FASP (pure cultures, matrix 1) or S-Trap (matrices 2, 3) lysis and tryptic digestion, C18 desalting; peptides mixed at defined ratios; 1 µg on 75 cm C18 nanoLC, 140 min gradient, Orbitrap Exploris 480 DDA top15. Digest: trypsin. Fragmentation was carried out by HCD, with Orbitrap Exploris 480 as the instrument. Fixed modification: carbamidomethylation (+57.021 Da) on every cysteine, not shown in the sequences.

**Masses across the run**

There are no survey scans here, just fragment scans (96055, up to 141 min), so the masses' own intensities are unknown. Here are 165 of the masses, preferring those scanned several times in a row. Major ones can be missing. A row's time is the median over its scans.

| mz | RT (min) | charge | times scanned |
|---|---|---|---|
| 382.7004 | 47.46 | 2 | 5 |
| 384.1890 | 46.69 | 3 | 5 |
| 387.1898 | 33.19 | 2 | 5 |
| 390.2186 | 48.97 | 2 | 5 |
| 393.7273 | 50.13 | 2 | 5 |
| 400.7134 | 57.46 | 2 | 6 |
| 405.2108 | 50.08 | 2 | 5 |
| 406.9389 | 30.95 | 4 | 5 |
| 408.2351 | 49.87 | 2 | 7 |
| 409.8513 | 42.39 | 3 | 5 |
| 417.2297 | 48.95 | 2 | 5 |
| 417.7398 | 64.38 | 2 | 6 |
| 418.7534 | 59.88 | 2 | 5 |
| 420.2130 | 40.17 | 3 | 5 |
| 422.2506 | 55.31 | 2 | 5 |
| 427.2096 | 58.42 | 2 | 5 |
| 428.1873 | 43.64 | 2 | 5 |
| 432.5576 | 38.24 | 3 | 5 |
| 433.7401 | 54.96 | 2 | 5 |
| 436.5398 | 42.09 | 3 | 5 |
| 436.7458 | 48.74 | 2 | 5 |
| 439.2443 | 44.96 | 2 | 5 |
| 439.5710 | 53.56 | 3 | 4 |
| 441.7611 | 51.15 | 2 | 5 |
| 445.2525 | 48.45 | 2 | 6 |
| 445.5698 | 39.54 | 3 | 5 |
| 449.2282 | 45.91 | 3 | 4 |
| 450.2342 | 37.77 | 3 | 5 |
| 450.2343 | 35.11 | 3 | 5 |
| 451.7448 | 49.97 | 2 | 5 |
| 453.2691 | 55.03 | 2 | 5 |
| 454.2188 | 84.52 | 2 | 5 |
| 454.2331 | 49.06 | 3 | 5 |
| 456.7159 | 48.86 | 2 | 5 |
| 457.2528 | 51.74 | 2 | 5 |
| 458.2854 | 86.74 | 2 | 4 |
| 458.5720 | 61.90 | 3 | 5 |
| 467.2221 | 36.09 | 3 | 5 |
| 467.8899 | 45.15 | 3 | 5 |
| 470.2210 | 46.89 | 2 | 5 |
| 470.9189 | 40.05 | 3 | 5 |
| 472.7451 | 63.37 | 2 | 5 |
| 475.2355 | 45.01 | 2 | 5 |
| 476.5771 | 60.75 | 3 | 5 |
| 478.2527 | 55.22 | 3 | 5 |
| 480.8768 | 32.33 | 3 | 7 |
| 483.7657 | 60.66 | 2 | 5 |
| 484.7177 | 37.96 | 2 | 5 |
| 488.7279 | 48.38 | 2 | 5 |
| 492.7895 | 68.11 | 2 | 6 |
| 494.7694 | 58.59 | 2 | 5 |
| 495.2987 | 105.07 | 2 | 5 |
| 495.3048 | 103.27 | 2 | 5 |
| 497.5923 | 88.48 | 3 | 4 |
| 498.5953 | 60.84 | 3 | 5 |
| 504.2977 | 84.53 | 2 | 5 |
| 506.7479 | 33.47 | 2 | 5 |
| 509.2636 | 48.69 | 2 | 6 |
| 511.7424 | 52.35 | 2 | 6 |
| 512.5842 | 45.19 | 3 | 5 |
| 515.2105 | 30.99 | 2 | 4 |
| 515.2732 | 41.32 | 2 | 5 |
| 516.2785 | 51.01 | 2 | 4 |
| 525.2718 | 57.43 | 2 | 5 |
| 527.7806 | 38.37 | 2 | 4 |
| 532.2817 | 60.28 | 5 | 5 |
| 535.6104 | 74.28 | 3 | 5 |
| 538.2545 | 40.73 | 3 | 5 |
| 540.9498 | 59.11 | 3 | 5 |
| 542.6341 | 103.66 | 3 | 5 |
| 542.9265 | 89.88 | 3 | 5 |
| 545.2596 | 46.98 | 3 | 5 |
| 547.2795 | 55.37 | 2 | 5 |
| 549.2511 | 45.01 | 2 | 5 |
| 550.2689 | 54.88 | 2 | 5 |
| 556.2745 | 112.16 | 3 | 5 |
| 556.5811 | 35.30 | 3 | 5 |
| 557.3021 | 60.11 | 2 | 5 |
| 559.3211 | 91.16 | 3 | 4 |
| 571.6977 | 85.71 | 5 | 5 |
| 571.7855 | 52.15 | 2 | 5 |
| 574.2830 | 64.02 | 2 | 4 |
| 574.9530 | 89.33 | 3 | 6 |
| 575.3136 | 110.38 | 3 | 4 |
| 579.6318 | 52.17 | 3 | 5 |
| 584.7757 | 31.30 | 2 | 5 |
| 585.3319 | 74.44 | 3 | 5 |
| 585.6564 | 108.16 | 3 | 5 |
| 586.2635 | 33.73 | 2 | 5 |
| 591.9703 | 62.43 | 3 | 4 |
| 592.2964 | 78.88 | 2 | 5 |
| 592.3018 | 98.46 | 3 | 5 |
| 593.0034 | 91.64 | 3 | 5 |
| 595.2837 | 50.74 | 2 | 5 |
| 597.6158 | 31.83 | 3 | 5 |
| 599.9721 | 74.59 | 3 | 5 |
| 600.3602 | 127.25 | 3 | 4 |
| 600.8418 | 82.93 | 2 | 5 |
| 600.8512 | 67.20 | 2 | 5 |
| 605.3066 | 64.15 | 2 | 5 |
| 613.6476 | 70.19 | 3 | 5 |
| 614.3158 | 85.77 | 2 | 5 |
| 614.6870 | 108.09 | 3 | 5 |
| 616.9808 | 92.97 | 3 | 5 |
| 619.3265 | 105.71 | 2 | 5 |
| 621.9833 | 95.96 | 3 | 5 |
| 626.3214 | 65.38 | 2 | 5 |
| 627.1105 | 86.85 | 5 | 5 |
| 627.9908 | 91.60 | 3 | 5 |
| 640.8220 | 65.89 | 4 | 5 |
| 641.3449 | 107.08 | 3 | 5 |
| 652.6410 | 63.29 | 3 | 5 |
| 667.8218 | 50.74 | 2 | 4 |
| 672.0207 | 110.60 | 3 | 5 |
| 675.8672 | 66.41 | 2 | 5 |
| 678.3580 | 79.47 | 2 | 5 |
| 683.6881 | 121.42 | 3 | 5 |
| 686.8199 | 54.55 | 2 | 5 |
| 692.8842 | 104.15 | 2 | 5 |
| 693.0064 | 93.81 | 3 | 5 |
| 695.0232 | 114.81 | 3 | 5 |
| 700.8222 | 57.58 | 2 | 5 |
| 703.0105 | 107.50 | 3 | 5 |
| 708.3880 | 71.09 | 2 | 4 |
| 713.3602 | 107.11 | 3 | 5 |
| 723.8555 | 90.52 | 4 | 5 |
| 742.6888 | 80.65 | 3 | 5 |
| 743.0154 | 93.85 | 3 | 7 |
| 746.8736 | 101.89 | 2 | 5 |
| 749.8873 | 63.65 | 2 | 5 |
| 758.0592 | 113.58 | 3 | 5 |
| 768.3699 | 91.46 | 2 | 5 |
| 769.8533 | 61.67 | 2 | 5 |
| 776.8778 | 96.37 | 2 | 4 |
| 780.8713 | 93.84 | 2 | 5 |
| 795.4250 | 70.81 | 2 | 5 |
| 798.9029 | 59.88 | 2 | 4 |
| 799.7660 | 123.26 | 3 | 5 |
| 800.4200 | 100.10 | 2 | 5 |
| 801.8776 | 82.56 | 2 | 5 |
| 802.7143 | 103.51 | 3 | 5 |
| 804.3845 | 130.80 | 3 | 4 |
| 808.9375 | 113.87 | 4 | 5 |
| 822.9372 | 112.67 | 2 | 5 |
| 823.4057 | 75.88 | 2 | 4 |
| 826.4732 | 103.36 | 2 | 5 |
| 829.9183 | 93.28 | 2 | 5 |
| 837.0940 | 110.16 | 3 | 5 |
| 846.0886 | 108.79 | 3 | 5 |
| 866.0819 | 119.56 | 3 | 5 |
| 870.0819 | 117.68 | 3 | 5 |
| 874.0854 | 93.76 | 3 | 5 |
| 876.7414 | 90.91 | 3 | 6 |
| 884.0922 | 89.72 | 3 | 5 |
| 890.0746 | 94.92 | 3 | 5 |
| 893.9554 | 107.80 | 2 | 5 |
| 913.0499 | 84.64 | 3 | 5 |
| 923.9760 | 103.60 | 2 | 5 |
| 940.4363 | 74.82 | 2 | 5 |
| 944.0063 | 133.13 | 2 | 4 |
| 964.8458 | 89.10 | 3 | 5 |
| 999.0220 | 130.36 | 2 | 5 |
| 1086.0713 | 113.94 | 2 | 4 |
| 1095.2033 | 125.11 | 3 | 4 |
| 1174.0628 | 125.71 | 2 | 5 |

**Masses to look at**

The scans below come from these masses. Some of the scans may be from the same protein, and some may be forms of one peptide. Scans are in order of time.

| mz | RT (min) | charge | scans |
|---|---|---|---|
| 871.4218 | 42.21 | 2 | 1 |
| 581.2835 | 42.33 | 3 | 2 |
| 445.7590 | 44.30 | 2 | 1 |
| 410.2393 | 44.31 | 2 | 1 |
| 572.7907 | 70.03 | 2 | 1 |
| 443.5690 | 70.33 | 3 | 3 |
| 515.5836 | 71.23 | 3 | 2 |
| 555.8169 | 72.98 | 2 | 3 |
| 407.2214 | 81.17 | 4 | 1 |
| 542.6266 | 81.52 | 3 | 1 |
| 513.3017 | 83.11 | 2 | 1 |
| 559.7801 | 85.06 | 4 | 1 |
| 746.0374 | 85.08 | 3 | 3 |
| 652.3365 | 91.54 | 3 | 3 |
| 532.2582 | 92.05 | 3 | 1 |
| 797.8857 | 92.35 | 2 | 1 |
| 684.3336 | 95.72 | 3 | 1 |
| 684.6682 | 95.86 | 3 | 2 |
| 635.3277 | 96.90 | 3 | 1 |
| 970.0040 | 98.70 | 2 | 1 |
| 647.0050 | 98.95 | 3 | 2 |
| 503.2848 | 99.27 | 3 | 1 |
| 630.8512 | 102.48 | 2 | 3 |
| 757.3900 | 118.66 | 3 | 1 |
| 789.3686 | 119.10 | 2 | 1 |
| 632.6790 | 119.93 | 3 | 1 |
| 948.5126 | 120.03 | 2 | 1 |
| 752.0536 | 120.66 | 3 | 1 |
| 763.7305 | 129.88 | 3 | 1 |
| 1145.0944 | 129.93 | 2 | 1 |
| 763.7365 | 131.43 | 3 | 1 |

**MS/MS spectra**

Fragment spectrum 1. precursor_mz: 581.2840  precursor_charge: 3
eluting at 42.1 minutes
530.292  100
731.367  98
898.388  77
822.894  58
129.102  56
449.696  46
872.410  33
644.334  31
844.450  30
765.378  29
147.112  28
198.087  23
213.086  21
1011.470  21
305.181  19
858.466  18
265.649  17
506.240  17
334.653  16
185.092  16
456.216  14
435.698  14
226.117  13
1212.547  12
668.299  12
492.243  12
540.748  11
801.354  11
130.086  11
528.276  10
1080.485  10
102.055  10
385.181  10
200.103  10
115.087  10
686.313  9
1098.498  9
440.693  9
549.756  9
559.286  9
Putative peptide: PDSRPDTELSNPQSAK (confident)
Source protein: Sulfate adenylyltransferase subunit 2 (cysD, Q1MJV3, Rhizobium johnstonii)
Identified fragments: 530.29 [y5], 731.37 [y7], 898.39 [b8], 822.89 [y15^2+], 129.10 [y1-H2O], 449.70 [b8^2+], 644.33 [y6], 844.45 [y8], 765.38 [y14^2+], 147.11 [y1], 213.09 [b2], 1011.47 [b9], 305.18 [y3], 265.65 [y5^2+], 506.24 [b9^2+], 334.65 [b6^2+], 185.09 [a2], 456.22 [b4], 226.12 [int PQ], 1212.55 [b11], 668.30 [b6], 540.75 [b10-H2O^2+], 130.09 [y1-NH3], 1080.49 [b10-H2O], 102.06 [imm(E)], 385.18 [b7^2+], 1098.50 [b10], 440.69 [b8-H2O^2+], 549.76 [b10^2+]

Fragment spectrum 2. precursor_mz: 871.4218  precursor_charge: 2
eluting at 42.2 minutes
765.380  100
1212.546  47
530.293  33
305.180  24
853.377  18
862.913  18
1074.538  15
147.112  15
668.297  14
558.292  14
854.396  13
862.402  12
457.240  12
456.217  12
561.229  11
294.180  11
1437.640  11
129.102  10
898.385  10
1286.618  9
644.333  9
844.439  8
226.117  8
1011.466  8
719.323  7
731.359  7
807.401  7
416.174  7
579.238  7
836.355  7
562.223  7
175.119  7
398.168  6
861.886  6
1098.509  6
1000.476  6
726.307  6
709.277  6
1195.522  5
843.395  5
The same neutral mass as scan 1, at another charge and at about the same time. Recurring here: scan 1's b11, y1, y3, y5, y6, y7, y8 and y14^2+.
Putative peptide: PDSRPDTELSNPQSAK (confident)
Source protein: Sulfate adenylyltransferase subunit 2 (cysD, Q1MJV3, Rhizobium johnstonii)
Identified fragments: 765.38 [y14^2+], 1212.55 [b11], 530.29 [y5], 305.18 [y3], 862.91 [parent-NH3^2+], 1074.54 [y10], 147.11 [y1], 668.30 [b6], 862.40 [parent-H2O^2+], 456.22 [b4], 1437.64 [b13], 129.10 [y1-H2O], 898.39 [b8], 1286.62 [y12], 644.33 [y6], 844.44 [y8], 226.12 [int PQ], 1011.47 [b9], 719.32 [b13^2+], 731.36 [y7], 1098.51 [b10], 1195.52 [b11-NH3]

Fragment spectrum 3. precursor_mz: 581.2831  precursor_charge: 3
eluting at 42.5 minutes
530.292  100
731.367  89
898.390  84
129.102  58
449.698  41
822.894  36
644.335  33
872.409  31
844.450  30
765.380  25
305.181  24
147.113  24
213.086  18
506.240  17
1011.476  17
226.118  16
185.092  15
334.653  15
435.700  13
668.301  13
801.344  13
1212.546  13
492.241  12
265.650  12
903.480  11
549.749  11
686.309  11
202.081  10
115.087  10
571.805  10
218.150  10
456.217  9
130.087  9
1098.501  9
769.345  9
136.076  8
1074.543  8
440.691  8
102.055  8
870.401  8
The same neutral mass as scan 2, in a different charge state and at about the same time. Shared peaks include scan 2's y1, y3, y5, y6, y7, y8, y10 and y14^2+.
Putative peptide: PDSRPDTELSNPQSAK (confident)
Source protein: Sulfate adenylyltransferase subunit 2 (cysD, Q1MJV3, Rhizobium johnstonii)
Identified fragments: 530.29 [y5], 731.37 [y7], 898.39 [b8], 129.10 [y1-H2O], 449.70 [b8^2+], 822.89 [y15^2+], 644.34 [y6], 844.45 [y8], 765.38 [y14^2+], 305.18 [y3], 147.11 [y1], 213.09 [b2], 506.24 [b9^2+], 1011.48 [b9], 226.12 [int PQ], 185.09 [a2], 334.65 [b6^2+], 668.30 [b6], 1212.55 [b11], 265.65 [y5^2+], 202.08 [int SN], 218.15 [y2], 456.22 [b4], 130.09 [y1-NH3], 1098.50 [b10], 769.35 [b7], 1074.54 [y10], 440.69 [b8-H2O^2+], 102.06 [imm(E)]

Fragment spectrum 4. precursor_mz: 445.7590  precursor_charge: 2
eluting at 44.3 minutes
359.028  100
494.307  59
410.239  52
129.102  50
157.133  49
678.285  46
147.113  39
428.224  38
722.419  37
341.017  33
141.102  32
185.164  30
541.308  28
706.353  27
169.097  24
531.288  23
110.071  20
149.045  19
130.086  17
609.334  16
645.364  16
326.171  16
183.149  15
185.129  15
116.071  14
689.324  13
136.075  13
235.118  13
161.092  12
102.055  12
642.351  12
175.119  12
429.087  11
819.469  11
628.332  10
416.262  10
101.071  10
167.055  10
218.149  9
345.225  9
Putative peptide: APLDPHLK (confident)
Source protein: Sulfate adenylyltransferase subunit 2 (cysD, Q1MJV3, Rhizobium johnstonii)
Identified fragments: 494.31 [y4], 410.24 [y7^2+], 129.10 [y1-H2O], 147.11 [y1], 722.42 [y6], 141.10 [a2], 169.10 [b2], 110.07 [imm(H)], 130.09 [y1-NH3], 609.33 [y5], 326.17 [int PLD], 819.47 [y7]

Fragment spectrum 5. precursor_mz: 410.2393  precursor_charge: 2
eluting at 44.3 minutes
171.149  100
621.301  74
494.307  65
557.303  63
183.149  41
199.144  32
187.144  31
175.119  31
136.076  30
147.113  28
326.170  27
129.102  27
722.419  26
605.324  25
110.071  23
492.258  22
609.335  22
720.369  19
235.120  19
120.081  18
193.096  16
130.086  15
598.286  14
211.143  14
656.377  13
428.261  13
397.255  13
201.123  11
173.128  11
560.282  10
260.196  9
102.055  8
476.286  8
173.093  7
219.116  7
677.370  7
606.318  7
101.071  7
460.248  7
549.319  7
Relative to scan 4, this peptide measures about 71.04 Da lighter. Recurring here: that scan's y1, y4, y5 and y6.
Putative peptide: PLDPHLK (confident)
Source protein: Sulfate adenylyltransferase subunit 2 (cysD, Q1MJV3, Rhizobium johnstonii)
Identified fragments: 494.31 [y4], 183.15 [a2], 147.11 [y1], 326.17 [b3], 129.10 [y1-H2O], 722.42 [y6], 110.07 [imm(H)], 609.34 [y5], 130.09 [y1-NH3], 211.14 [b2], 397.26 [y3], 560.28 [b5], 260.20 [y2]

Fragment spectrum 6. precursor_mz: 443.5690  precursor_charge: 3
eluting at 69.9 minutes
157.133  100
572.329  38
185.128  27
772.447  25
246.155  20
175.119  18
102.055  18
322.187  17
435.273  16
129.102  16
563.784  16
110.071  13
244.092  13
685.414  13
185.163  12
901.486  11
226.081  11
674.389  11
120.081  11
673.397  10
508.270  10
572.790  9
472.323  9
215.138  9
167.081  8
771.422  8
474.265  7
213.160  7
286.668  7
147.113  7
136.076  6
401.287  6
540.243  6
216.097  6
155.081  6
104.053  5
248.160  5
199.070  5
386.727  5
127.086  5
Putative peptide: ALENESIHIFR (confident)
Source protein: Sulfate adenylyltransferase subunit 2 (cysD, Q1MJV3, Rhizobium johnstonii)
Identified fragments: 157.13 [a2], 572.33 [y4], 185.13 [b2], 772.45 [y6], 175.12 [y1], 102.06 [imm(E)], 322.19 [y2], 435.27 [y3], 563.78 [y9-H2O^2+], 110.07 [imm(H)], 244.09 [int EN], 685.41 [y5], 901.49 [y7], 226.08 [int EN-H2O], 120.08 [imm(F)], 508.27 [y8^2+], 572.79 [y9^2+], 286.67 [y4^2+], 216.10 [int EN-CO], 386.73 [y6^2+]

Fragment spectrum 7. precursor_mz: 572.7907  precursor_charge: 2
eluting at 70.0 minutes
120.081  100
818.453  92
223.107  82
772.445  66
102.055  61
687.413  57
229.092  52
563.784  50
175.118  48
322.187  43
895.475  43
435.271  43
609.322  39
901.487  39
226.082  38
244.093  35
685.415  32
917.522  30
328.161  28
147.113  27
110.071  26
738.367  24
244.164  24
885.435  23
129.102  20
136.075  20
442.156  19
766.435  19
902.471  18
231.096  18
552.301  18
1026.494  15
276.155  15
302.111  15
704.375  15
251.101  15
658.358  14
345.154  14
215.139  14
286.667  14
Compared with scan 6, this peptide measures about 184.12 Da lighter. Recurring here: that scan's y1, y2, y3, y4^2+, y5, y6 and y7.
Putative peptide: ENESIHIFR (confident)
Source protein: Sulfate adenylyltransferase subunit 2 (cysD, Q1MJV3, Rhizobium johnstonii)
Identified fragments: 120.08 [imm(F)], 772.45 [y6], 102.06 [a1], 563.78 [parent-H2O^2+], 175.12 [y1], 322.19 [y2], 435.27 [y3], 901.49 [y7], 226.08 [b2-H2O], 244.09 [b2], 685.42 [y5], 110.07 [imm(H)], 442.16 [b4-H2O], 286.67 [y4^2+]

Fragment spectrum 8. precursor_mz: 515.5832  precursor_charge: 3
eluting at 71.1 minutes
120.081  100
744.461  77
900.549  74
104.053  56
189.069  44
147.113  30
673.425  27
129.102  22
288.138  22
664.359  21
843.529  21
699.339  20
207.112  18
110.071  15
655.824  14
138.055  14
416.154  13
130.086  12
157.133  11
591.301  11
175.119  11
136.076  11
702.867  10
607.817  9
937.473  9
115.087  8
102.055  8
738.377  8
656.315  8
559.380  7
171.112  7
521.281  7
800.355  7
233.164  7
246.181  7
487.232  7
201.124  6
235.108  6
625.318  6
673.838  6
Putative peptide: FSEMIAFRDETAK (probable)
Source protein: Sulfate adenylyltransferase subunit 2 (cysD, Q1MJV3, Rhizobium johnstonii)
Identified fragments: 120.08 [imm(F)], 104.05 [imm(M)], 147.11 [y1], 129.10 [y1-H2O], 699.34 [y12^2+], 207.11 [a2], 655.82 [y11^2+], 130.09 [y1-NH3], 591.30 [y10^2+], 937.47 [y8], 102.06 [imm(E)], 201.12 [y2-NH3], 235.11 [b2]
Further peaks fit a co-eluting peptide: MGVANSILVK (2+, m/z 516.30): 189.07 [b2], 246.18 [y2], 288.14 [b3], 559.38 [y5], 673.43 [y6], 744.46 [y7], 843.53 [y8], 900.55 [y9]

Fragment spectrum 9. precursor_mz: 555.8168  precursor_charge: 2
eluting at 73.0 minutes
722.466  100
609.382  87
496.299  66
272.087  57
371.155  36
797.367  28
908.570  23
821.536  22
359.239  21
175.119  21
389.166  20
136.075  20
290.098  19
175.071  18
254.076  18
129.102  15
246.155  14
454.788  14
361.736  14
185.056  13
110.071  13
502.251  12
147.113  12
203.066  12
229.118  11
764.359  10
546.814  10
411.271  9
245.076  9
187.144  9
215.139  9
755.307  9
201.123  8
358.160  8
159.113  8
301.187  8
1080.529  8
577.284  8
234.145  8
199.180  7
Putative peptide: DSSVLLHLAR (confident)
Source protein: Sulfate adenylyltransferase subunit 2 (cysD, Q1MJV3, Rhizobium johnstonii)
Identified fragments: 722.47 [y6], 609.38 [y5], 496.30 [y4], 272.09 [b3-H2O], 371.16 [b4-H2O], 908.57 [y8], 821.54 [y7], 359.24 [y3], 175.12 [y1], 389.17 [b4], 290.10 [b3], 175.07 [a2], 246.16 [y2], 454.79 [y8^2+], 361.74 [y6^2+], 185.06 [b2-H2O], 110.07 [imm(H)], 502.25 [b5], 203.07 [b2], 546.81 [parent-H2O^2+], 411.27 [y7^2+]

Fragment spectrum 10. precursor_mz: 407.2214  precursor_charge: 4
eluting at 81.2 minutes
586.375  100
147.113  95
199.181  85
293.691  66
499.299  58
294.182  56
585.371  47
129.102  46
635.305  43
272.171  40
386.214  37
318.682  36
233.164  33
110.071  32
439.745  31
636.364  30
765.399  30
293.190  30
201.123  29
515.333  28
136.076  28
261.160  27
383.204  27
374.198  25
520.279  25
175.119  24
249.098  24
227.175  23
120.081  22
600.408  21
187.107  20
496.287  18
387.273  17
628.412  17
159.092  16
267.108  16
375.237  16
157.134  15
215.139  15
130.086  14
Putative peptide: KYDLDLIEHINPR (confident)
Source protein: Sulfate adenylyltransferase subunit 2 (cysD, Q1MJV3, Rhizobium johnstonii)
Identified fragments: 499.30 [y4], 635.31 [b5], 272.17 [y2], 386.21 [y3], 318.68 [y5^2+], 110.07 [imm(H)], 439.75 [y7^2+], 765.40 [y6], 136.08 [imm(Y)], 383.20 [y6^2+], 374.20 [y6-H2O^2+], 520.28 [b4], 175.12 [y1], 496.29 [y8^2+]

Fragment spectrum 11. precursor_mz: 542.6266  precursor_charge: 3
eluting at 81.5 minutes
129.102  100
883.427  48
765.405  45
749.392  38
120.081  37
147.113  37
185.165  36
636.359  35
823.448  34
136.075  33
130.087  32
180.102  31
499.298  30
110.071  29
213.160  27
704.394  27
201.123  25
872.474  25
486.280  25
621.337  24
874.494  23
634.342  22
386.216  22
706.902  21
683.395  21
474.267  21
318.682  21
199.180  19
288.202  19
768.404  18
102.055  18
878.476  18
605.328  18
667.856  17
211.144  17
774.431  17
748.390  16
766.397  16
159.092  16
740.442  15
The same neutral mass as scan 10, in a different charge state and at about the same time. Recurring here: that scan's y3, y4, y5^2+ and y6.
Putative peptide: KYDLDLIEHINPR (confident)
Source protein: Sulfate adenylyltransferase subunit 2 (cysD, Q1MJV3, Rhizobium johnstonii)
Identified fragments: 765.41 [y6], 749.39 [y12^2+], 636.36 [y5], 136.08 [imm(Y)], 499.30 [y4], 110.07 [imm(H)], 386.22 [y3], 318.68 [y5^2+], 102.06 [imm(E)], 878.48 [y7], 667.86 [y11^2+], 748.39 [b6]

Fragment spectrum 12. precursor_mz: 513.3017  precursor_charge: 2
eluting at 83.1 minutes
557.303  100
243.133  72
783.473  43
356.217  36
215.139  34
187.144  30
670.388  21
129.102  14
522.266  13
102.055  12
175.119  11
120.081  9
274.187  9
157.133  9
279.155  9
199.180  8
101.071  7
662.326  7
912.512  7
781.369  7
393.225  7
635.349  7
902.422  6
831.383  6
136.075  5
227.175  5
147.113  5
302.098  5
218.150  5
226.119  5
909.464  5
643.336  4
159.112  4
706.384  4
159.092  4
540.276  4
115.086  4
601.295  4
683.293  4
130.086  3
Putative peptide: LELLPGEVR (confident)
Source protein: Sulfate adenylyltransferase subunit 2 (cysD, Q1MJV3, Rhizobium johnstonii)
Identified fragments: 557.30 [y5], 243.13 [b2], 783.47 [y7], 356.22 [b3], 215.14 [a2], 670.39 [y6], 102.06 [imm(E)], 175.12 [y1], 274.19 [y2], 279.16 [y5^2+], 199.18 [int LL-CO], 912.51 [y8], 227.18 [int LL], 540.28 [y5-NH3]

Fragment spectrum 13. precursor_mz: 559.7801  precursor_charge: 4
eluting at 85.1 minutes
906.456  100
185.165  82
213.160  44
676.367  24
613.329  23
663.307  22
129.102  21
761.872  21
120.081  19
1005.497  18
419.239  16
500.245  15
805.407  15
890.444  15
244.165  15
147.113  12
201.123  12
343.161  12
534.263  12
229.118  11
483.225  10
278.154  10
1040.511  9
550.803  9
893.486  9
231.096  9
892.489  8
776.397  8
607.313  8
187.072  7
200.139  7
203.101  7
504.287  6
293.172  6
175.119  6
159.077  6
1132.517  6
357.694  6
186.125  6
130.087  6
Putative peptide: GKAENITPFTHGSAAFTDIMK (probable)
Source protein: Sulfate adenylyltransferase subunit 2 (cysD, Q1MJV3, Rhizobium johnstonii)
Identified fragments: 613.33 [b6], 129.10 [y1-H2O], 761.87 [y14^2+], 120.08 [b3-H2O^2+], 500.25 [b5], 147.11 [y1], 483.23 [b5-NH3], 278.15 [y2], 1040.51 [y10], 607.31 [y5], 357.69 [b7^2+], 186.13 [b2], 130.09 [y1-NH3]
Further peaks fit a co-eluting peptide: LDNLEDPFR (2+, m/z 559.78): 175.12 [y1], 229.12 [b2], 343.16 [b3], 419.24 [y3], 663.31 [y5], 776.40 [y6], 890.44 [y7]

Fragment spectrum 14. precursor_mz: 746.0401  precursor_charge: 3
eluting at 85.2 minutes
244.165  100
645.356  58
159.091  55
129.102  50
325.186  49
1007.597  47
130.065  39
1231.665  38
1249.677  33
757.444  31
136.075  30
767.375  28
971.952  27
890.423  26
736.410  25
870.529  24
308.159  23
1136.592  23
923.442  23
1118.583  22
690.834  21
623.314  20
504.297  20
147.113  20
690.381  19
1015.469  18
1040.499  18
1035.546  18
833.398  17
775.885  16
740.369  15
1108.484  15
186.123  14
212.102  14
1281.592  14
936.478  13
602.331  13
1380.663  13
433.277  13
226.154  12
Same neutral mass as scan 13, at another charge and at about the same time. Shared peaks include that scan's b2, y1 and y10.
Putative peptide: GKAENITPFTHGSAAFTDIMK (possible)
Source protein: Sulfate adenylyltransferase subunit 2 (cysD, Q1MJV3, Rhizobium johnstonii), if the peptide is right
Identified fragments: 129.10 [y1-H2O], 923.44 [b18^2+], 147.11 [y1], 1040.50 [y10], 740.37 [parent-NH3^3+], 186.12 [b2]
Further peaks fit a co-eluting peptide: IGDSIHIAEVTLPK (2+, m/z 746.92): 244.17 [y2], 623.31 [b6], 757.44 [y7], 870.53 [y8], 936.48 [b9], 1035.55 [b10], 1136.59 [b11], 1249.68 [b12]

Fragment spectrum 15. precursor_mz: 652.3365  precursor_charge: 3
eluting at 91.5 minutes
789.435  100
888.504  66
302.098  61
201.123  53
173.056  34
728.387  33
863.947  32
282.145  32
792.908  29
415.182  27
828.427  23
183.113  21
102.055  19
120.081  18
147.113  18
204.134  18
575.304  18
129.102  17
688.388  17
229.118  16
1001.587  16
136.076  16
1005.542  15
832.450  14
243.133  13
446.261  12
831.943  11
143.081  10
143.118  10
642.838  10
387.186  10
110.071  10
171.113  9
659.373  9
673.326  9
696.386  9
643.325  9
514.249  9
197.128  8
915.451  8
Putative peptide: EVAAEFERPVM(ox)LYSIGK (probable)
Source protein: Sulfate adenylyltransferase subunit 2 (cysD, Q1MJV3, Rhizobium johnstonii)
Identified fragments: 201.12 [a2], 728.39 [y12^2+], 863.95 [y15^2+], 282.15 [b3-H2O], 792.91 [y13^2+], 828.43 [y14^2+], 102.06 [a1], 120.08 [imm(F)], 147.11 [y1], 204.13 [y2], 129.10 [y1-H2O], 229.12 [b2], 136.08 [imm(Y)], 1005.54 [y9-H2O], 832.45 [y15-CH4SO^2+ iso1], 831.94 [y15-CH4SO^2+], 696.39 [y12-CH4SO^2+]
Further peaks fit a co-eluting peptide: GDELVTIEGLEK (2+, m/z 651.84): 173.06 [b2], 302.10 [b3], 415.18 [b4], 446.26 [y4], 514.25 [b5], 575.30 [y5], 688.39 [y6], 789.44 [y7], 888.50 [y8], 1001.59 [y9]

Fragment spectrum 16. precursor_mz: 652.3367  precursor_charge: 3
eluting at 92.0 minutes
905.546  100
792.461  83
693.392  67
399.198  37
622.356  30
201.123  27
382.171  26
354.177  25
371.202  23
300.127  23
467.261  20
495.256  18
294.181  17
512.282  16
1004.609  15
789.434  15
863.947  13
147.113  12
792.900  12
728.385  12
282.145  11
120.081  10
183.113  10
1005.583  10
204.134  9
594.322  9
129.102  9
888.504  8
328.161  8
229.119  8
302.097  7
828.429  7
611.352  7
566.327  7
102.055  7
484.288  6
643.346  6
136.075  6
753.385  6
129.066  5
The same precursor as scan 15 and at about the same time. The peaks in common include that scan's b2, y1, y2, y12^2+, y13^2+, y14^2+ and y15^2+.
Putative peptide: EVAAEFERPVM(ox)LYSIGK (probable)
Source protein: Sulfate adenylyltransferase subunit 2 (cysD, Q1MJV3, Rhizobium johnstonii)
Identified fragments: 201.12 [a2], 512.28 [y9^2+], 863.95 [y15^2+], 147.11 [y1], 792.90 [y13^2+], 728.39 [y12^2+], 282.15 [b3-H2O], 120.08 [imm(F)], 204.13 [y2], 129.10 [y1-H2O], 229.12 [b2], 828.43 [y14^2+], 102.06 [a1], 136.08 [imm(Y)]
Further peaks fit a co-eluting peptide: AGGNVLVAGSAIFK (2+, m/z 652.37): 129.07 [b2], 294.18 [y2], 399.20 [b5], 611.35 [b7], 622.36 [y6], 693.39 [y7], 792.46 [y8], 905.55 [y9], 1004.61 [y10]

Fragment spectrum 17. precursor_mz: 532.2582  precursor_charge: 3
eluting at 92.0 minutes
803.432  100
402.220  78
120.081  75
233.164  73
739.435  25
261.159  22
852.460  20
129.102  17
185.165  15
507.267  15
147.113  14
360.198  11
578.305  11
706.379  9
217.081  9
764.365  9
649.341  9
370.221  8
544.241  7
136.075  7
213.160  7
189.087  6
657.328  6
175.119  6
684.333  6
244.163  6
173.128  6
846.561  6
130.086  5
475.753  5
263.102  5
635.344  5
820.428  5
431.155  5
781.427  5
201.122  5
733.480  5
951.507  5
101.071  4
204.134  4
Putative peptide: QALDAGQFDAAFGGAR (probable)
Source protein: Sulfate adenylyltransferase subunit 2 (cysD, Q1MJV3, Rhizobium johnstonii)
Identified fragments: 120.08 [imm(F)], 507.27 [y5], 360.20 [y4], 578.31 [y6], 764.37 [y8], 649.34 [y7], 175.12 [y1], 684.33 [b7], 101.07 [a1]

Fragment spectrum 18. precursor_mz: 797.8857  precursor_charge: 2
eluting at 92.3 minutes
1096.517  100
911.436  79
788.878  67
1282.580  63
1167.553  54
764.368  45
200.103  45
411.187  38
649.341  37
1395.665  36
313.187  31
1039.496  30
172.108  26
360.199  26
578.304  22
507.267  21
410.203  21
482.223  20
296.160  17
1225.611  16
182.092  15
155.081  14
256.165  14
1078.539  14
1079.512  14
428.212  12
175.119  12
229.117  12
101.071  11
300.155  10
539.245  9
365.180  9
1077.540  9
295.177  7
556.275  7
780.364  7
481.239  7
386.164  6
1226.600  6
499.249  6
The same neutral mass as scan 17, in a different charge state and at about the same time. Shared peaks include scan 17's y1, y4, y5, y6, y7 and y8.
Putative peptide: QALDAGQFDAAFGGAR (confident)
Source protein: Sulfate adenylyltransferase subunit 2 (cysD, Q1MJV3, Rhizobium johnstonii)
Identified fragments: 1096.52 [y11], 911.44 [y9], 788.88 [parent-H2O^2+], 1282.58 [y13], 1167.55 [y12], 764.37 [y8], 200.10 [b2], 411.19 [b4-NH3], 649.34 [y7], 1395.67 [y14], 313.19 [b3], 1039.50 [y10], 172.11 [a2], 360.20 [y4], 578.30 [y6], 507.27 [y5], 410.20 [b4-H2O], 482.22 [b5-NH3], 296.16 [b3-NH3], 182.09 [b2-H2O], 428.21 [b4], 175.12 [y1], 229.12 [int LD], 101.07 [a1], 300.16 [int ALD], 539.25 [b6-NH3], 295.18 [b3-H2O], 556.28 [b6], 481.24 [b5-H2O], 499.25 [b5]

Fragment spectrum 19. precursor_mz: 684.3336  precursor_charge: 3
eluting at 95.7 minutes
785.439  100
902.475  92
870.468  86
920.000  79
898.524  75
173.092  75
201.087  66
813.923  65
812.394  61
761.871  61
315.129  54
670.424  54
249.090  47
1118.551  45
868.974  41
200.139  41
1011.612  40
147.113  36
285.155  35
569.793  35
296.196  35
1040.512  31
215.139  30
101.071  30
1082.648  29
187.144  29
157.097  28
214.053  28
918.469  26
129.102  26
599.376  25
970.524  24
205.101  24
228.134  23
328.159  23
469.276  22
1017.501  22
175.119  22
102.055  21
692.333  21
Compared with scan 13, this peptide measures about 185.11 Da lighter. Shared peaks include that scan's y1, y10 and y14^2+. Moved by the same mass: scan 13's b5 to 315.13 (b3 here).
Putative peptide: AENITPFTHGSAAFTDIMK (probable)
Source protein: Sulfate adenylyltransferase subunit 2 (cysD, Q1MJV3, Rhizobium johnstonii)
Identified fragments: 173.09 [a2], 201.09 [b2], 812.39 [y15^2+], 761.87 [y14^2+], 315.13 [b3], 147.11 [y1], 1040.51 [y10], 129.10 [y1-H2O], 102.06 [imm(E)]
Further peaks fit a co-eluting peptide: VGQALLGEPELLK (2+, m/z 683.90): 157.10 [b2], 285.16 [b3], 469.28 [b5], 599.38 [y5], 785.44 [y7], 898.52 [y8], 1011.61 [y9], 1082.65 [y10]

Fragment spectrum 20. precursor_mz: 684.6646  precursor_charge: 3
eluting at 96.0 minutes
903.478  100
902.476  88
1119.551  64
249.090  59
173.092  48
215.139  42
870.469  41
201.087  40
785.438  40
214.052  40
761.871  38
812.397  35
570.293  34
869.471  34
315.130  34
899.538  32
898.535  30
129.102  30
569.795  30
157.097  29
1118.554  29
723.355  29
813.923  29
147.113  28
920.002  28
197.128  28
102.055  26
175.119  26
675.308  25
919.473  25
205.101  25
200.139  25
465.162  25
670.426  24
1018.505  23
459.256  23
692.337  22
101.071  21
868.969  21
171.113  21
Putative peptide: AENITPFTHGSAAFTDIMK selected as M+1 (likely) or AEN(deam)ITPFTHGSAAFTDIMK (unlikely)
Source protein: Sulfate adenylyltransferase subunit 2 (cysD, Q1MJV3, Rhizobium johnstonii), if the peptide is right
Identified fragments (first sequence): 173.09 [a2], 201.09 [b2], 761.87 [y14^2+], 812.40 [y15^2+], 315.13 [b3], 129.10 [y1-H2O], 147.11 [y1], 102.06 [imm(E)]

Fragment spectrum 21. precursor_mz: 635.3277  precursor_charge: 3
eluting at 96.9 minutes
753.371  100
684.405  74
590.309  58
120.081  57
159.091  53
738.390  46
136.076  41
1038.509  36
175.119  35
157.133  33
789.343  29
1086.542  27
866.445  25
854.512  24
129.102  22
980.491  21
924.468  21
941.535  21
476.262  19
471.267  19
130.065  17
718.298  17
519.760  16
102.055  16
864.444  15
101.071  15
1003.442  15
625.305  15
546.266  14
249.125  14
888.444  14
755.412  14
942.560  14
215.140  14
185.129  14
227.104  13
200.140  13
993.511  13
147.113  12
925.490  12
Putative peptide: NQRPELWNIYNGMIR (confident)
Source protein: Sulfate adenylyltransferase subunit 2 (cysD, Q1MJV3, Rhizobium johnstonii)
Identified fragments: 753.37 [y6], 590.31 [y5], 159.09 [imm(W)], 738.39 [b6], 136.08 [imm(Y)], 1038.51 [b8], 175.12 [y1], 866.45 [y7], 980.49 [y8], 924.47 [b7], 476.26 [y4], 519.76 [b8^2+], 102.06 [imm(E)], 101.07 [imm(Q)], 625.31 [b5], 227.10 [int PE]
Further peaks fit a co-eluting peptide: QGSMWGAIADVDQNAADR (3+, m/z 635.62): 546.27 [y5], 718.30 [b7], 789.34 [y7], 1003.44 [y9]

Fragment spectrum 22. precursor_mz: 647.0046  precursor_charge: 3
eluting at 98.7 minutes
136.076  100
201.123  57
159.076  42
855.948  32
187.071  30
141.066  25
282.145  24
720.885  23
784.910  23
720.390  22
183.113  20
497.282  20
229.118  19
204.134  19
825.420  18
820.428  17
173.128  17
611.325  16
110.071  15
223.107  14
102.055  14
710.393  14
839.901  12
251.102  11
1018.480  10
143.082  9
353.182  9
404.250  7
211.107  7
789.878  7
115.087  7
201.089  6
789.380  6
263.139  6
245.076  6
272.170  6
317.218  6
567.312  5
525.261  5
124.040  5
Compared with scan 15, the neutral mass is about 16.00 Da lighter. The peaks in common include that scan's b2 and y2. Moved by the same mass, divided by the ion's charge: scan 15's y12^2+ to 720.39, y13^2+ to 784.91, y14^2+ to 820.43, y15^2+ to 855.95.
Putative peptide: EVAAEFERPVMLYSIGK (confident)
Source protein: Sulfate adenylyltransferase subunit 2 (cysD, Q1MJV3, Rhizobium johnstonii)
Identified fragments: 136.08 [imm(Y)], 201.12 [a2], 855.95 [y15^2+], 282.15 [b3-H2O], 784.91 [y13^2+], 720.39 [y12^2+], 229.12 [b2], 204.13 [y2], 820.43 [y14^2+], 223.11 [int YS-CO], 102.06 [a1], 251.10 [int YS], 143.08 [int AA], 353.18 [b4-H2O], 404.25 [y4], 211.11 [b2-H2O], 115.09 [int AA-CO], 201.09 [int AE], 317.22 [y3], 567.31 [y5]
Further peaks fit a co-eluting peptide: GEYSLDEITHYVESHDVNPQPR (4+, m/z 647.05): 187.07 [b2], 272.17 [y2], 497.28 [y4], 611.33 [y5], 710.39 [y6], 825.42 [y7]

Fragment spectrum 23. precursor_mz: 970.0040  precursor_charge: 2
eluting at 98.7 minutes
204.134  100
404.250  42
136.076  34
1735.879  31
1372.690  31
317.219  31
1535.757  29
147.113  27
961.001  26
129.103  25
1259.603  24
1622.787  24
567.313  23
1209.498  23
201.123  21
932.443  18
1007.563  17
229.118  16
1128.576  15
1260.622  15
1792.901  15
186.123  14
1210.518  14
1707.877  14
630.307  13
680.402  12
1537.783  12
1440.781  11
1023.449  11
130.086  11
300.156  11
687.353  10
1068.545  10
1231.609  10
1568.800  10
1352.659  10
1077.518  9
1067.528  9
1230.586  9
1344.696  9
The same neutral mass as scan 22, at another charge and at about the same time. Shared peaks include that scan's b2, y2, y3, y4 and y5.
Putative peptide: EVAAEFERPVMLYSIGK (confident)
Source protein: Sulfate adenylyltransferase subunit 2 (cysD, Q1MJV3, Rhizobium johnstonii)
Identified fragments: 204.13 [y2], 404.25 [y4], 136.08 [imm(Y)], 1735.88 [b15], 1372.69 [b12], 317.22 [y3], 1535.76 [b13], 147.11 [y1], 961.00 [parent-H2O^2+], 129.10 [y1-H2O], 1259.60 [b11], 1622.79 [b14], 567.31 [y5], 201.12 [a2], 932.44 [b8], 1007.56 [y9], 229.12 [b2], 1128.58 [b10], 1792.90 [b16], 186.12 [y2-H2O], 1707.88 [a15], 630.31 [b11^2+], 680.40 [y6], 130.09 [y1-NH3], 300.16 [b3], 1231.61 [a11], 1568.80 [y13], 1344.70 [a12]

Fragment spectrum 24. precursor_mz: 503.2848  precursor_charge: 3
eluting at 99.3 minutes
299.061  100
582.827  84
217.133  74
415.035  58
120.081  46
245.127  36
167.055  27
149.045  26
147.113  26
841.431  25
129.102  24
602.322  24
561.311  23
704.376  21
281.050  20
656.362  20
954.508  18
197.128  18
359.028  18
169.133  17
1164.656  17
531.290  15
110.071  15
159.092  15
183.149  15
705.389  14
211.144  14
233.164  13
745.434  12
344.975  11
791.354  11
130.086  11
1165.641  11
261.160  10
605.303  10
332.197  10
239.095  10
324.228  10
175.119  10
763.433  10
Putative peptide: VPFPLLHVNTGWK (confident)
Source protein: Sulfate adenylyltransferase subunit 2 (cysD, Q1MJV3, Rhizobium johnstonii)
Identified fragments: 582.83 [y10^2+], 120.08 [imm(F)], 147.11 [y1], 841.43 [y7], 129.10 [y1-H2O], 704.38 [y6], 656.36 [y11^2+], 954.51 [y8], 197.13 [b2], 169.13 [a2], 1164.66 [y10], 110.07 [imm(H)], 159.09 [imm(W)], 130.09 [y1-NH3], 605.30 [y5], 324.23 [int PLL]

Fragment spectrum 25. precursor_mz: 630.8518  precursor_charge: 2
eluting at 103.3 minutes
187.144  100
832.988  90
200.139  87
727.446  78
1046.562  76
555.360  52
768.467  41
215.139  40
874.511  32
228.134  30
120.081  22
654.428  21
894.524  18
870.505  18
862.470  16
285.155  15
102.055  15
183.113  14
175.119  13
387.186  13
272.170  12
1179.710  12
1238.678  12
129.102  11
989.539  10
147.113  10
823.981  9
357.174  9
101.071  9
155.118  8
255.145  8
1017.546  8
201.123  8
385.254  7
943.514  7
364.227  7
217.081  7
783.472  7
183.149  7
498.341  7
Putative peptide: TLGDFPLTGAIR (probable)
Source protein: Sulfate adenylyltransferase subunit 2 (cysD, Q1MJV3, Rhizobium johnstonii)
Identified fragments: 187.14 [a2], 727.45 [y7], 1046.56 [y10], 215.14 [b2], 874.51 [y8], 120.08 [imm(F)], 175.12 [y1], 387.19 [b4], 989.54 [y9], 364.23 [y7^2+]
Further peaks fit a co-eluting peptide: NLETVRPIVSEVGLLPR (3+, m/z 631.37): 228.13 [b2], 272.17 [y2], 357.17 [b3], 385.25 [y3], 498.34 [y4], 555.36 [y5], 654.43 [y6], 783.47 [y7], 870.51 [y8], 1179.71 [y11], 1238.68 [b11]

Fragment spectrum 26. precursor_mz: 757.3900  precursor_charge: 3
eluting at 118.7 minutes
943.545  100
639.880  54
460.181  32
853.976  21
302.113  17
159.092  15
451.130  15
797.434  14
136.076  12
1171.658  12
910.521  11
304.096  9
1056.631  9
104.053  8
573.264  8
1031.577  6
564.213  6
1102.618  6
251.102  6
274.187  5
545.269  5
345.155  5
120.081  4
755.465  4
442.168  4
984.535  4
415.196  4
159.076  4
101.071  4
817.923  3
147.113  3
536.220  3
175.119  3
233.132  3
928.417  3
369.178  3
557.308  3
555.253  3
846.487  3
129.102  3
Against scan 12, this peptide measures about 1244.56 Da heavier. Recurring here: that scan's y1, y2 and y5.
Putative peptide: DGMM(ox)ILAEDPRLELLPGEVR (probable)
Source protein: Sulfate adenylyltransferase subunit 2 (cysD, Q1MJV3, Rhizobium johnstonii)
Identified fragments: 639.88 [y11^2+], 853.98 [y15^2+], 451.13 [b4], 797.43 [y14^2+], 910.52 [y16^2+], 304.10 [b3], 104.05 [imm(M)], 564.21 [b5], 274.19 [y2], 536.22 [a5], 175.12 [y1], 557.31 [y5]

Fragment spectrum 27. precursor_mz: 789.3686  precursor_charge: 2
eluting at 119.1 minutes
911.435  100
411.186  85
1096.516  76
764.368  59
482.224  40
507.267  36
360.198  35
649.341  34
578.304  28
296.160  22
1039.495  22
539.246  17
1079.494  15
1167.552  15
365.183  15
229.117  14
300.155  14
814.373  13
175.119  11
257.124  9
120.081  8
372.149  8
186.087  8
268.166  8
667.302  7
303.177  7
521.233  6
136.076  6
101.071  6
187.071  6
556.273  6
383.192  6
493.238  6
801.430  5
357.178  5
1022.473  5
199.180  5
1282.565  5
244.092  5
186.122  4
Relative to scan 17, this peptide measures about 17.03 Da lighter. The peaks in common include scan 17's y1, y4, y5, y6, y7 and y8. Shifted by that mass: scan 17's b7 to 667.30.
Putative peptide: (pyro)-QALDAGQFDAAFGGAR (confident)
Source protein: Sulfate adenylyltransferase subunit 2 (cysD, Q1MJV3, Rhizobium johnstonii)
Identified fragments: 911.44 [y9], 411.19 [b4], 1096.52 [y11], 764.37 [y8], 482.22 [b5], 507.27 [y5], 360.20 [y4], 649.34 [y7], 578.30 [y6], 296.16 [b3], 1039.50 [y10], 539.25 [b6], 1079.49 [y11-NH3], 1167.55 [y12], 229.12 [int LD], 300.16 [int ALD], 814.37 [b8], 175.12 [y1], 257.12 [int AGQ], 120.08 [imm(F)], 372.15 [int DAGQ], 186.09 [int GQ], 268.17 [a3], 667.30 [b7], 303.18 [y3], 521.23 [b6-H2O], 101.07 [imm(Q)], 187.07 [int DA], 383.19 [a4], 357.18 [int LDAG], 1022.47 [y10-NH3], 244.09 [int DAG]

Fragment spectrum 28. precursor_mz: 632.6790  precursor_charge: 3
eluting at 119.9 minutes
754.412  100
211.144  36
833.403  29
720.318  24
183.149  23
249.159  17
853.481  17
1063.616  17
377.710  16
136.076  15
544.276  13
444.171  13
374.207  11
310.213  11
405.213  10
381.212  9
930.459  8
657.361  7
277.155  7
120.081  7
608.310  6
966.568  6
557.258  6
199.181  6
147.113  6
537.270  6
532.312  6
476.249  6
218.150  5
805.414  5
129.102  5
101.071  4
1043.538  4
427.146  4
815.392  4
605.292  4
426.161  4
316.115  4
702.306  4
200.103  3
Putative peptide: YIQAEDIPLVPLYYAK (confident)
Source protein: Sulfate adenylyltransferase subunit 2 (cysD, Q1MJV3, Rhizobium johnstonii)
Identified fragments: 754.41 [y6], 211.14 [int IP], 833.40 [b7], 720.32 [b6], 183.15 [int IP-CO], 249.16 [a2], 853.48 [y7], 1063.62 [y9], 377.71 [y6^2+], 136.08 [imm(Y)], 544.28 [y4], 444.17 [int QAED], 374.21 [int PLY], 310.21 [int PLV], 405.21 [b3], 381.21 [y3], 930.46 [b8], 657.36 [y5], 277.16 [b2], 608.31 [int PLYYA], 966.57 [y8], 147.11 [y1], 537.27 [int PLYY], 532.31 [y9^2+], 476.25 [b4], 218.15 [y2], 129.10 [y1-H2O], 101.07 [imm(Q)], 1043.54 [b9], 815.39 [b7-H2O], 605.29 [b5], 316.12 [int AED], 702.31 [b6-H2O], 200.10 [int QA]

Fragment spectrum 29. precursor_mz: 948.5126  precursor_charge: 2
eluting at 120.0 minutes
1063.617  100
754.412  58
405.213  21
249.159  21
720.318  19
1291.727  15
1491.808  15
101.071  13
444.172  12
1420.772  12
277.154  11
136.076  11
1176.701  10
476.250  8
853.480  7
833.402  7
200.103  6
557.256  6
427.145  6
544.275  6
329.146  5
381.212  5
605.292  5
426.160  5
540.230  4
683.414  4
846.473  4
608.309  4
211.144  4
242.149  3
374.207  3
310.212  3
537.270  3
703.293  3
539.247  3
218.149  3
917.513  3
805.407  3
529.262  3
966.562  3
The same neutral mass as scan 28, in a different charge state and at about the same time. Shared peaks include that scan's b7, y2, y3, y4, y6, y7, y8 and y9.
Putative peptide: YIQAEDIPLVPLYYAK (confident)
Source protein: Sulfate adenylyltransferase subunit 2 (cysD, Q1MJV3, Rhizobium johnstonii)
Identified fragments: 1063.62 [y9], 754.41 [y6], 405.21 [b3], 249.16 [a2], 720.32 [b6], 1291.73 [y11], 1491.81 [y13], 101.07 [imm(Q)], 444.17 [int QAED], 1420.77 [y12], 277.15 [b2], 136.08 [imm(Y)], 1176.70 [y10], 476.25 [b4], 853.48 [y7], 833.40 [b7], 200.10 [int QA], 544.28 [y4], 329.15 [int QAE], 381.21 [y3], 605.29 [b5], 683.41 [int PLVPLY], 608.31 [int PLYYA], 211.14 [int IP], 242.15 [int IQ], 374.21 [int PLY], 310.21 [int PLV], 537.27 [int PLYY], 703.29 [b6-NH3], 218.15 [y2], 805.41 [a7], 966.56 [y8]

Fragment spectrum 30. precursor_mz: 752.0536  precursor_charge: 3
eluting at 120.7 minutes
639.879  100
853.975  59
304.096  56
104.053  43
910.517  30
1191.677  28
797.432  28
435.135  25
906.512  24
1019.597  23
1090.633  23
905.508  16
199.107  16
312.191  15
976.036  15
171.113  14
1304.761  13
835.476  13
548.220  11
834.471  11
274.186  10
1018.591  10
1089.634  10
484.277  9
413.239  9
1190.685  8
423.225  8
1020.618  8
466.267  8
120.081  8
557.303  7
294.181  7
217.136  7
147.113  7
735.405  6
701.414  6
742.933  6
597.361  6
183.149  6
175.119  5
Compared with scan 26, the neutral mass is about 16.01 Da lighter. Shared peaks include scan 26's b3, y1, y2, y5, y11^2+, y14^2+, y15^2+ and y16^2+.
Putative peptide: DGMMILAEDPRLELLPGEVR (probable)
Source protein: Sulfate adenylyltransferase subunit 2 (cysD, Q1MJV3, Rhizobium johnstonii)
Identified fragments: 639.88 [y11^2+], 853.98 [y15^2+], 304.10 [b3], 104.05 [imm(M)], 910.52 [y16^2+], 797.43 [y14^2+], 435.14 [b4], 976.04 [y17^2+], 548.22 [b5], 274.19 [y2], 557.30 [y5], 175.12 [y1]
Further peaks fit a co-eluting peptide: TPLTALAVQALFEK (2+, m/z 751.44): 147.11 [y1], 199.11 [b2], 312.19 [b3], 413.24 [b4], 423.23 [y3], 484.28 [b5], 597.36 [b6], 735.41 [y6], 834.47 [y7], 905.51 [y8], 1018.59 [y9], 1089.63 [y10]

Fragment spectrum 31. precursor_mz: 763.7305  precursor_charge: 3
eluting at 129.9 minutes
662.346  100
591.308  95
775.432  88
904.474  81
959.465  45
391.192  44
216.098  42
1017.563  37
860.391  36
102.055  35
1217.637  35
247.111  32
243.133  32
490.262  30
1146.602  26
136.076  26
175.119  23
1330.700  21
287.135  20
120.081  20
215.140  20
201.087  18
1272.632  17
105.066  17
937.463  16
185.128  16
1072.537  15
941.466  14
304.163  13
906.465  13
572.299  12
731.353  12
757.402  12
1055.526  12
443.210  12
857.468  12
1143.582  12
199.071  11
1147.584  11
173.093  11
Putative peptide: SQATTLEEVIAELEIATVSER (confident)
Source protein: Sulfate adenylyltransferase subunit 2 (cysD, Q1MJV3, Rhizobium johnstonii)
Identified fragments: 662.35 [y6], 591.31 [y5], 775.43 [y7], 904.47 [y8], 959.47 [b9], 391.19 [y3], 216.10 [b2], 1017.56 [y9], 860.39 [b8], 102.06 [imm(E)], 1217.64 [y11], 243.13 [int LE], 490.26 [y4], 1146.60 [y10], 175.12 [y1], 1330.70 [y12], 287.14 [b3], 215.14 [int TL], 201.09 [int AE], 1272.63 [b12], 185.13 [int IA], 1072.54 [b10], 941.47 [b9-H2O], 304.16 [y2], 731.35 [b7], 1055.53 [b10-NH3], 443.21 [int AELE], 1143.58 [b11], 199.07 [b2-NH3], 173.09 [int AT]

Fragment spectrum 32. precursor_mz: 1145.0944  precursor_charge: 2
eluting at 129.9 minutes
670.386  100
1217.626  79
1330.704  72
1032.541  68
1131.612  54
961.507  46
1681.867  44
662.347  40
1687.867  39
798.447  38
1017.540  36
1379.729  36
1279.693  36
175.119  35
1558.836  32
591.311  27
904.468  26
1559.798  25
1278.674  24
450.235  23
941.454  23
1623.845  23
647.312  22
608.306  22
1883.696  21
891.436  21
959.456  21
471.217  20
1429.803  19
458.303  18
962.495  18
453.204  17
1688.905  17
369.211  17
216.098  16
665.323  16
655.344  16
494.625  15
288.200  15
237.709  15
The same neutral mass as scan 31, in a different charge state and at about the same time. Recurring here: that scan's b9, y1, y5, y6, y8, y9, y11 and y12.
Putative peptide: SQATTLEEVIAELEIATVSER (confident)
Source protein: Sulfate adenylyltransferase subunit 2 (cysD, Q1MJV3, Rhizobium johnstonii)
Identified fragments: 1217.63 [y11], 1330.70 [y12], 1681.87 [b16-NH3], 662.35 [y6], 1687.87 [y15], 1017.54 [y9], 175.12 [y1], 1558.84 [y14], 591.31 [y5], 904.47 [y8], 941.45 [b9-H2O], 959.46 [b9], 471.22 [b5-H2O], 1429.80 [y13], 216.10 [b2]

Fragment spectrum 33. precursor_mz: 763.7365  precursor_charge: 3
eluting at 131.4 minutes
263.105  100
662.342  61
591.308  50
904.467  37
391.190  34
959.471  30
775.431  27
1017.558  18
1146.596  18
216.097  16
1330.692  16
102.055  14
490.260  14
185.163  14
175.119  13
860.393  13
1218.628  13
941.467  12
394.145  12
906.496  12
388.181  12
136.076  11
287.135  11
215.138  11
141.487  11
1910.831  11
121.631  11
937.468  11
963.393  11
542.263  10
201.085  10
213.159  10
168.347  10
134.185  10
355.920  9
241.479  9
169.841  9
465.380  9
The same neutral mass as scan 32, in a different charge state. Shared peaks include that scan's b2, b9, y1, y5, y6, y8 and y9.
Putative peptide: SQATTLEEVIAELEIATVSER (confident)
Source protein: Sulfate adenylyltransferase subunit 2 (cysD, Q1MJV3, Rhizobium johnstonii)
Identified fragments: 662.34 [y6], 591.31 [y5], 904.47 [y8], 391.19 [y3], 959.47 [b9], 775.43 [y7], 1017.56 [y9], 1146.60 [y10], 216.10 [b2], 102.06 [imm(E)], 490.26 [y4], 185.16 [int VI-CO], 175.12 [y1], 860.39 [b8], 941.47 [b9-H2O], 388.18 [b4], 287.14 [b3], 215.14 [int TL], 201.09 [int AE], 213.16 [int VI]

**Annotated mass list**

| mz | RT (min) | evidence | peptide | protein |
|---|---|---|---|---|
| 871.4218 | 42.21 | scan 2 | PDSRPDTELSNPQSAK | cysD |
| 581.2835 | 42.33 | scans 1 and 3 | PDSRPDTELSNPQSAK | cysD |
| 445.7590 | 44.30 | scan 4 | APLDPHLK | cysD |
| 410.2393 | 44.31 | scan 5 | PLDPHLK | cysD |
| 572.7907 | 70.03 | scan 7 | ENESIHIFR | cysD |
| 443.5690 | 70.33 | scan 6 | ALENESIHIFR | cysD |
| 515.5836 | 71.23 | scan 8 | FSEMIAFRDETAK | cysD |
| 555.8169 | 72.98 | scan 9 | DSSVLLHLAR | cysD |
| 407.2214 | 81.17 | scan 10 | KYDLDLIEHINPR | cysD |
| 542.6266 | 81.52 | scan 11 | KYDLDLIEHINPR | cysD |
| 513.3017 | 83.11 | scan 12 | LELLPGEVR | cysD |
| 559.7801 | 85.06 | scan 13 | GKAENITPFTHGSAAFTDIMK | cysD |
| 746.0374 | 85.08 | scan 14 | GKAENITPFTHGSAAFTDIMK (uncertain) | cysD, if the peptide is right |
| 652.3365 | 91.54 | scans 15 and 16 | EVAAEFERPVM(ox)LYSIGK | cysD |
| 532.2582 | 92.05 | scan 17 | QALDAGQFDAAFGGAR | cysD |
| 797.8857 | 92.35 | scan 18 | QALDAGQFDAAFGGAR | cysD |
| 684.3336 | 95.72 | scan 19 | AENITPFTHGSAAFTDIMK | cysD |
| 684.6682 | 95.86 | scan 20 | AENITPFTHGSAAFTDIMK selected as M+1 (uncertain) | cysD, if the peptide is right |
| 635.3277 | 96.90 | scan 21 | NQRPELWNIYNGMIR | cysD |
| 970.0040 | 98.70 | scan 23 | EVAAEFERPVMLYSIGK | cysD |
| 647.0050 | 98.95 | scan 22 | EVAAEFERPVMLYSIGK | cysD |
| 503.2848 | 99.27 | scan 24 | VPFPLLHVNTGWK | cysD |
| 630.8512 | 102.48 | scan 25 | TLGDFPLTGAIR | cysD |
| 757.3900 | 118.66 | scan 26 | DGMM(ox)ILAEDPRLELLPGEVR | cysD |
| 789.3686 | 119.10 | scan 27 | (pyro)-QALDAGQFDAAFGGAR | cysD |
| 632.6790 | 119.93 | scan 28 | YIQAEDIPLVPLYYAK | cysD |
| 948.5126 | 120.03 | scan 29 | YIQAEDIPLVPLYYAK | cysD |
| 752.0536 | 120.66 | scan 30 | DGMMILAEDPRLELLPGEVR | cysD |
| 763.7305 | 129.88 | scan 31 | SQATTLEEVIAELEIATVSER | cysD |
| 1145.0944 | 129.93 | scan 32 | SQATTLEEVIAELEIATVSER | cysD |
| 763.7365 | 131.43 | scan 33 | SQATTLEEVIAELEIATVSER | cysD |

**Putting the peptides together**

- Scans 1, 2, 3, 4, 5, 6, 7, 8, 9, 10, 11, 12, 13, 15, 16, 17, 18, 19, 21, 22, 23, 24, 25, 26, 27, 28, 29, 30, 31, 32 and 33: 19 peptides of Sulfate adenylyltransferase subunit 2 (cysD, Q1MJV3, Rhizobium johnstonii). These scans cover residues 2-63, 71-130, 136-151, 177-191, 212-227, 235-254 and 263-295 of its 317 residues. Scans 14 and 20 may belong here too.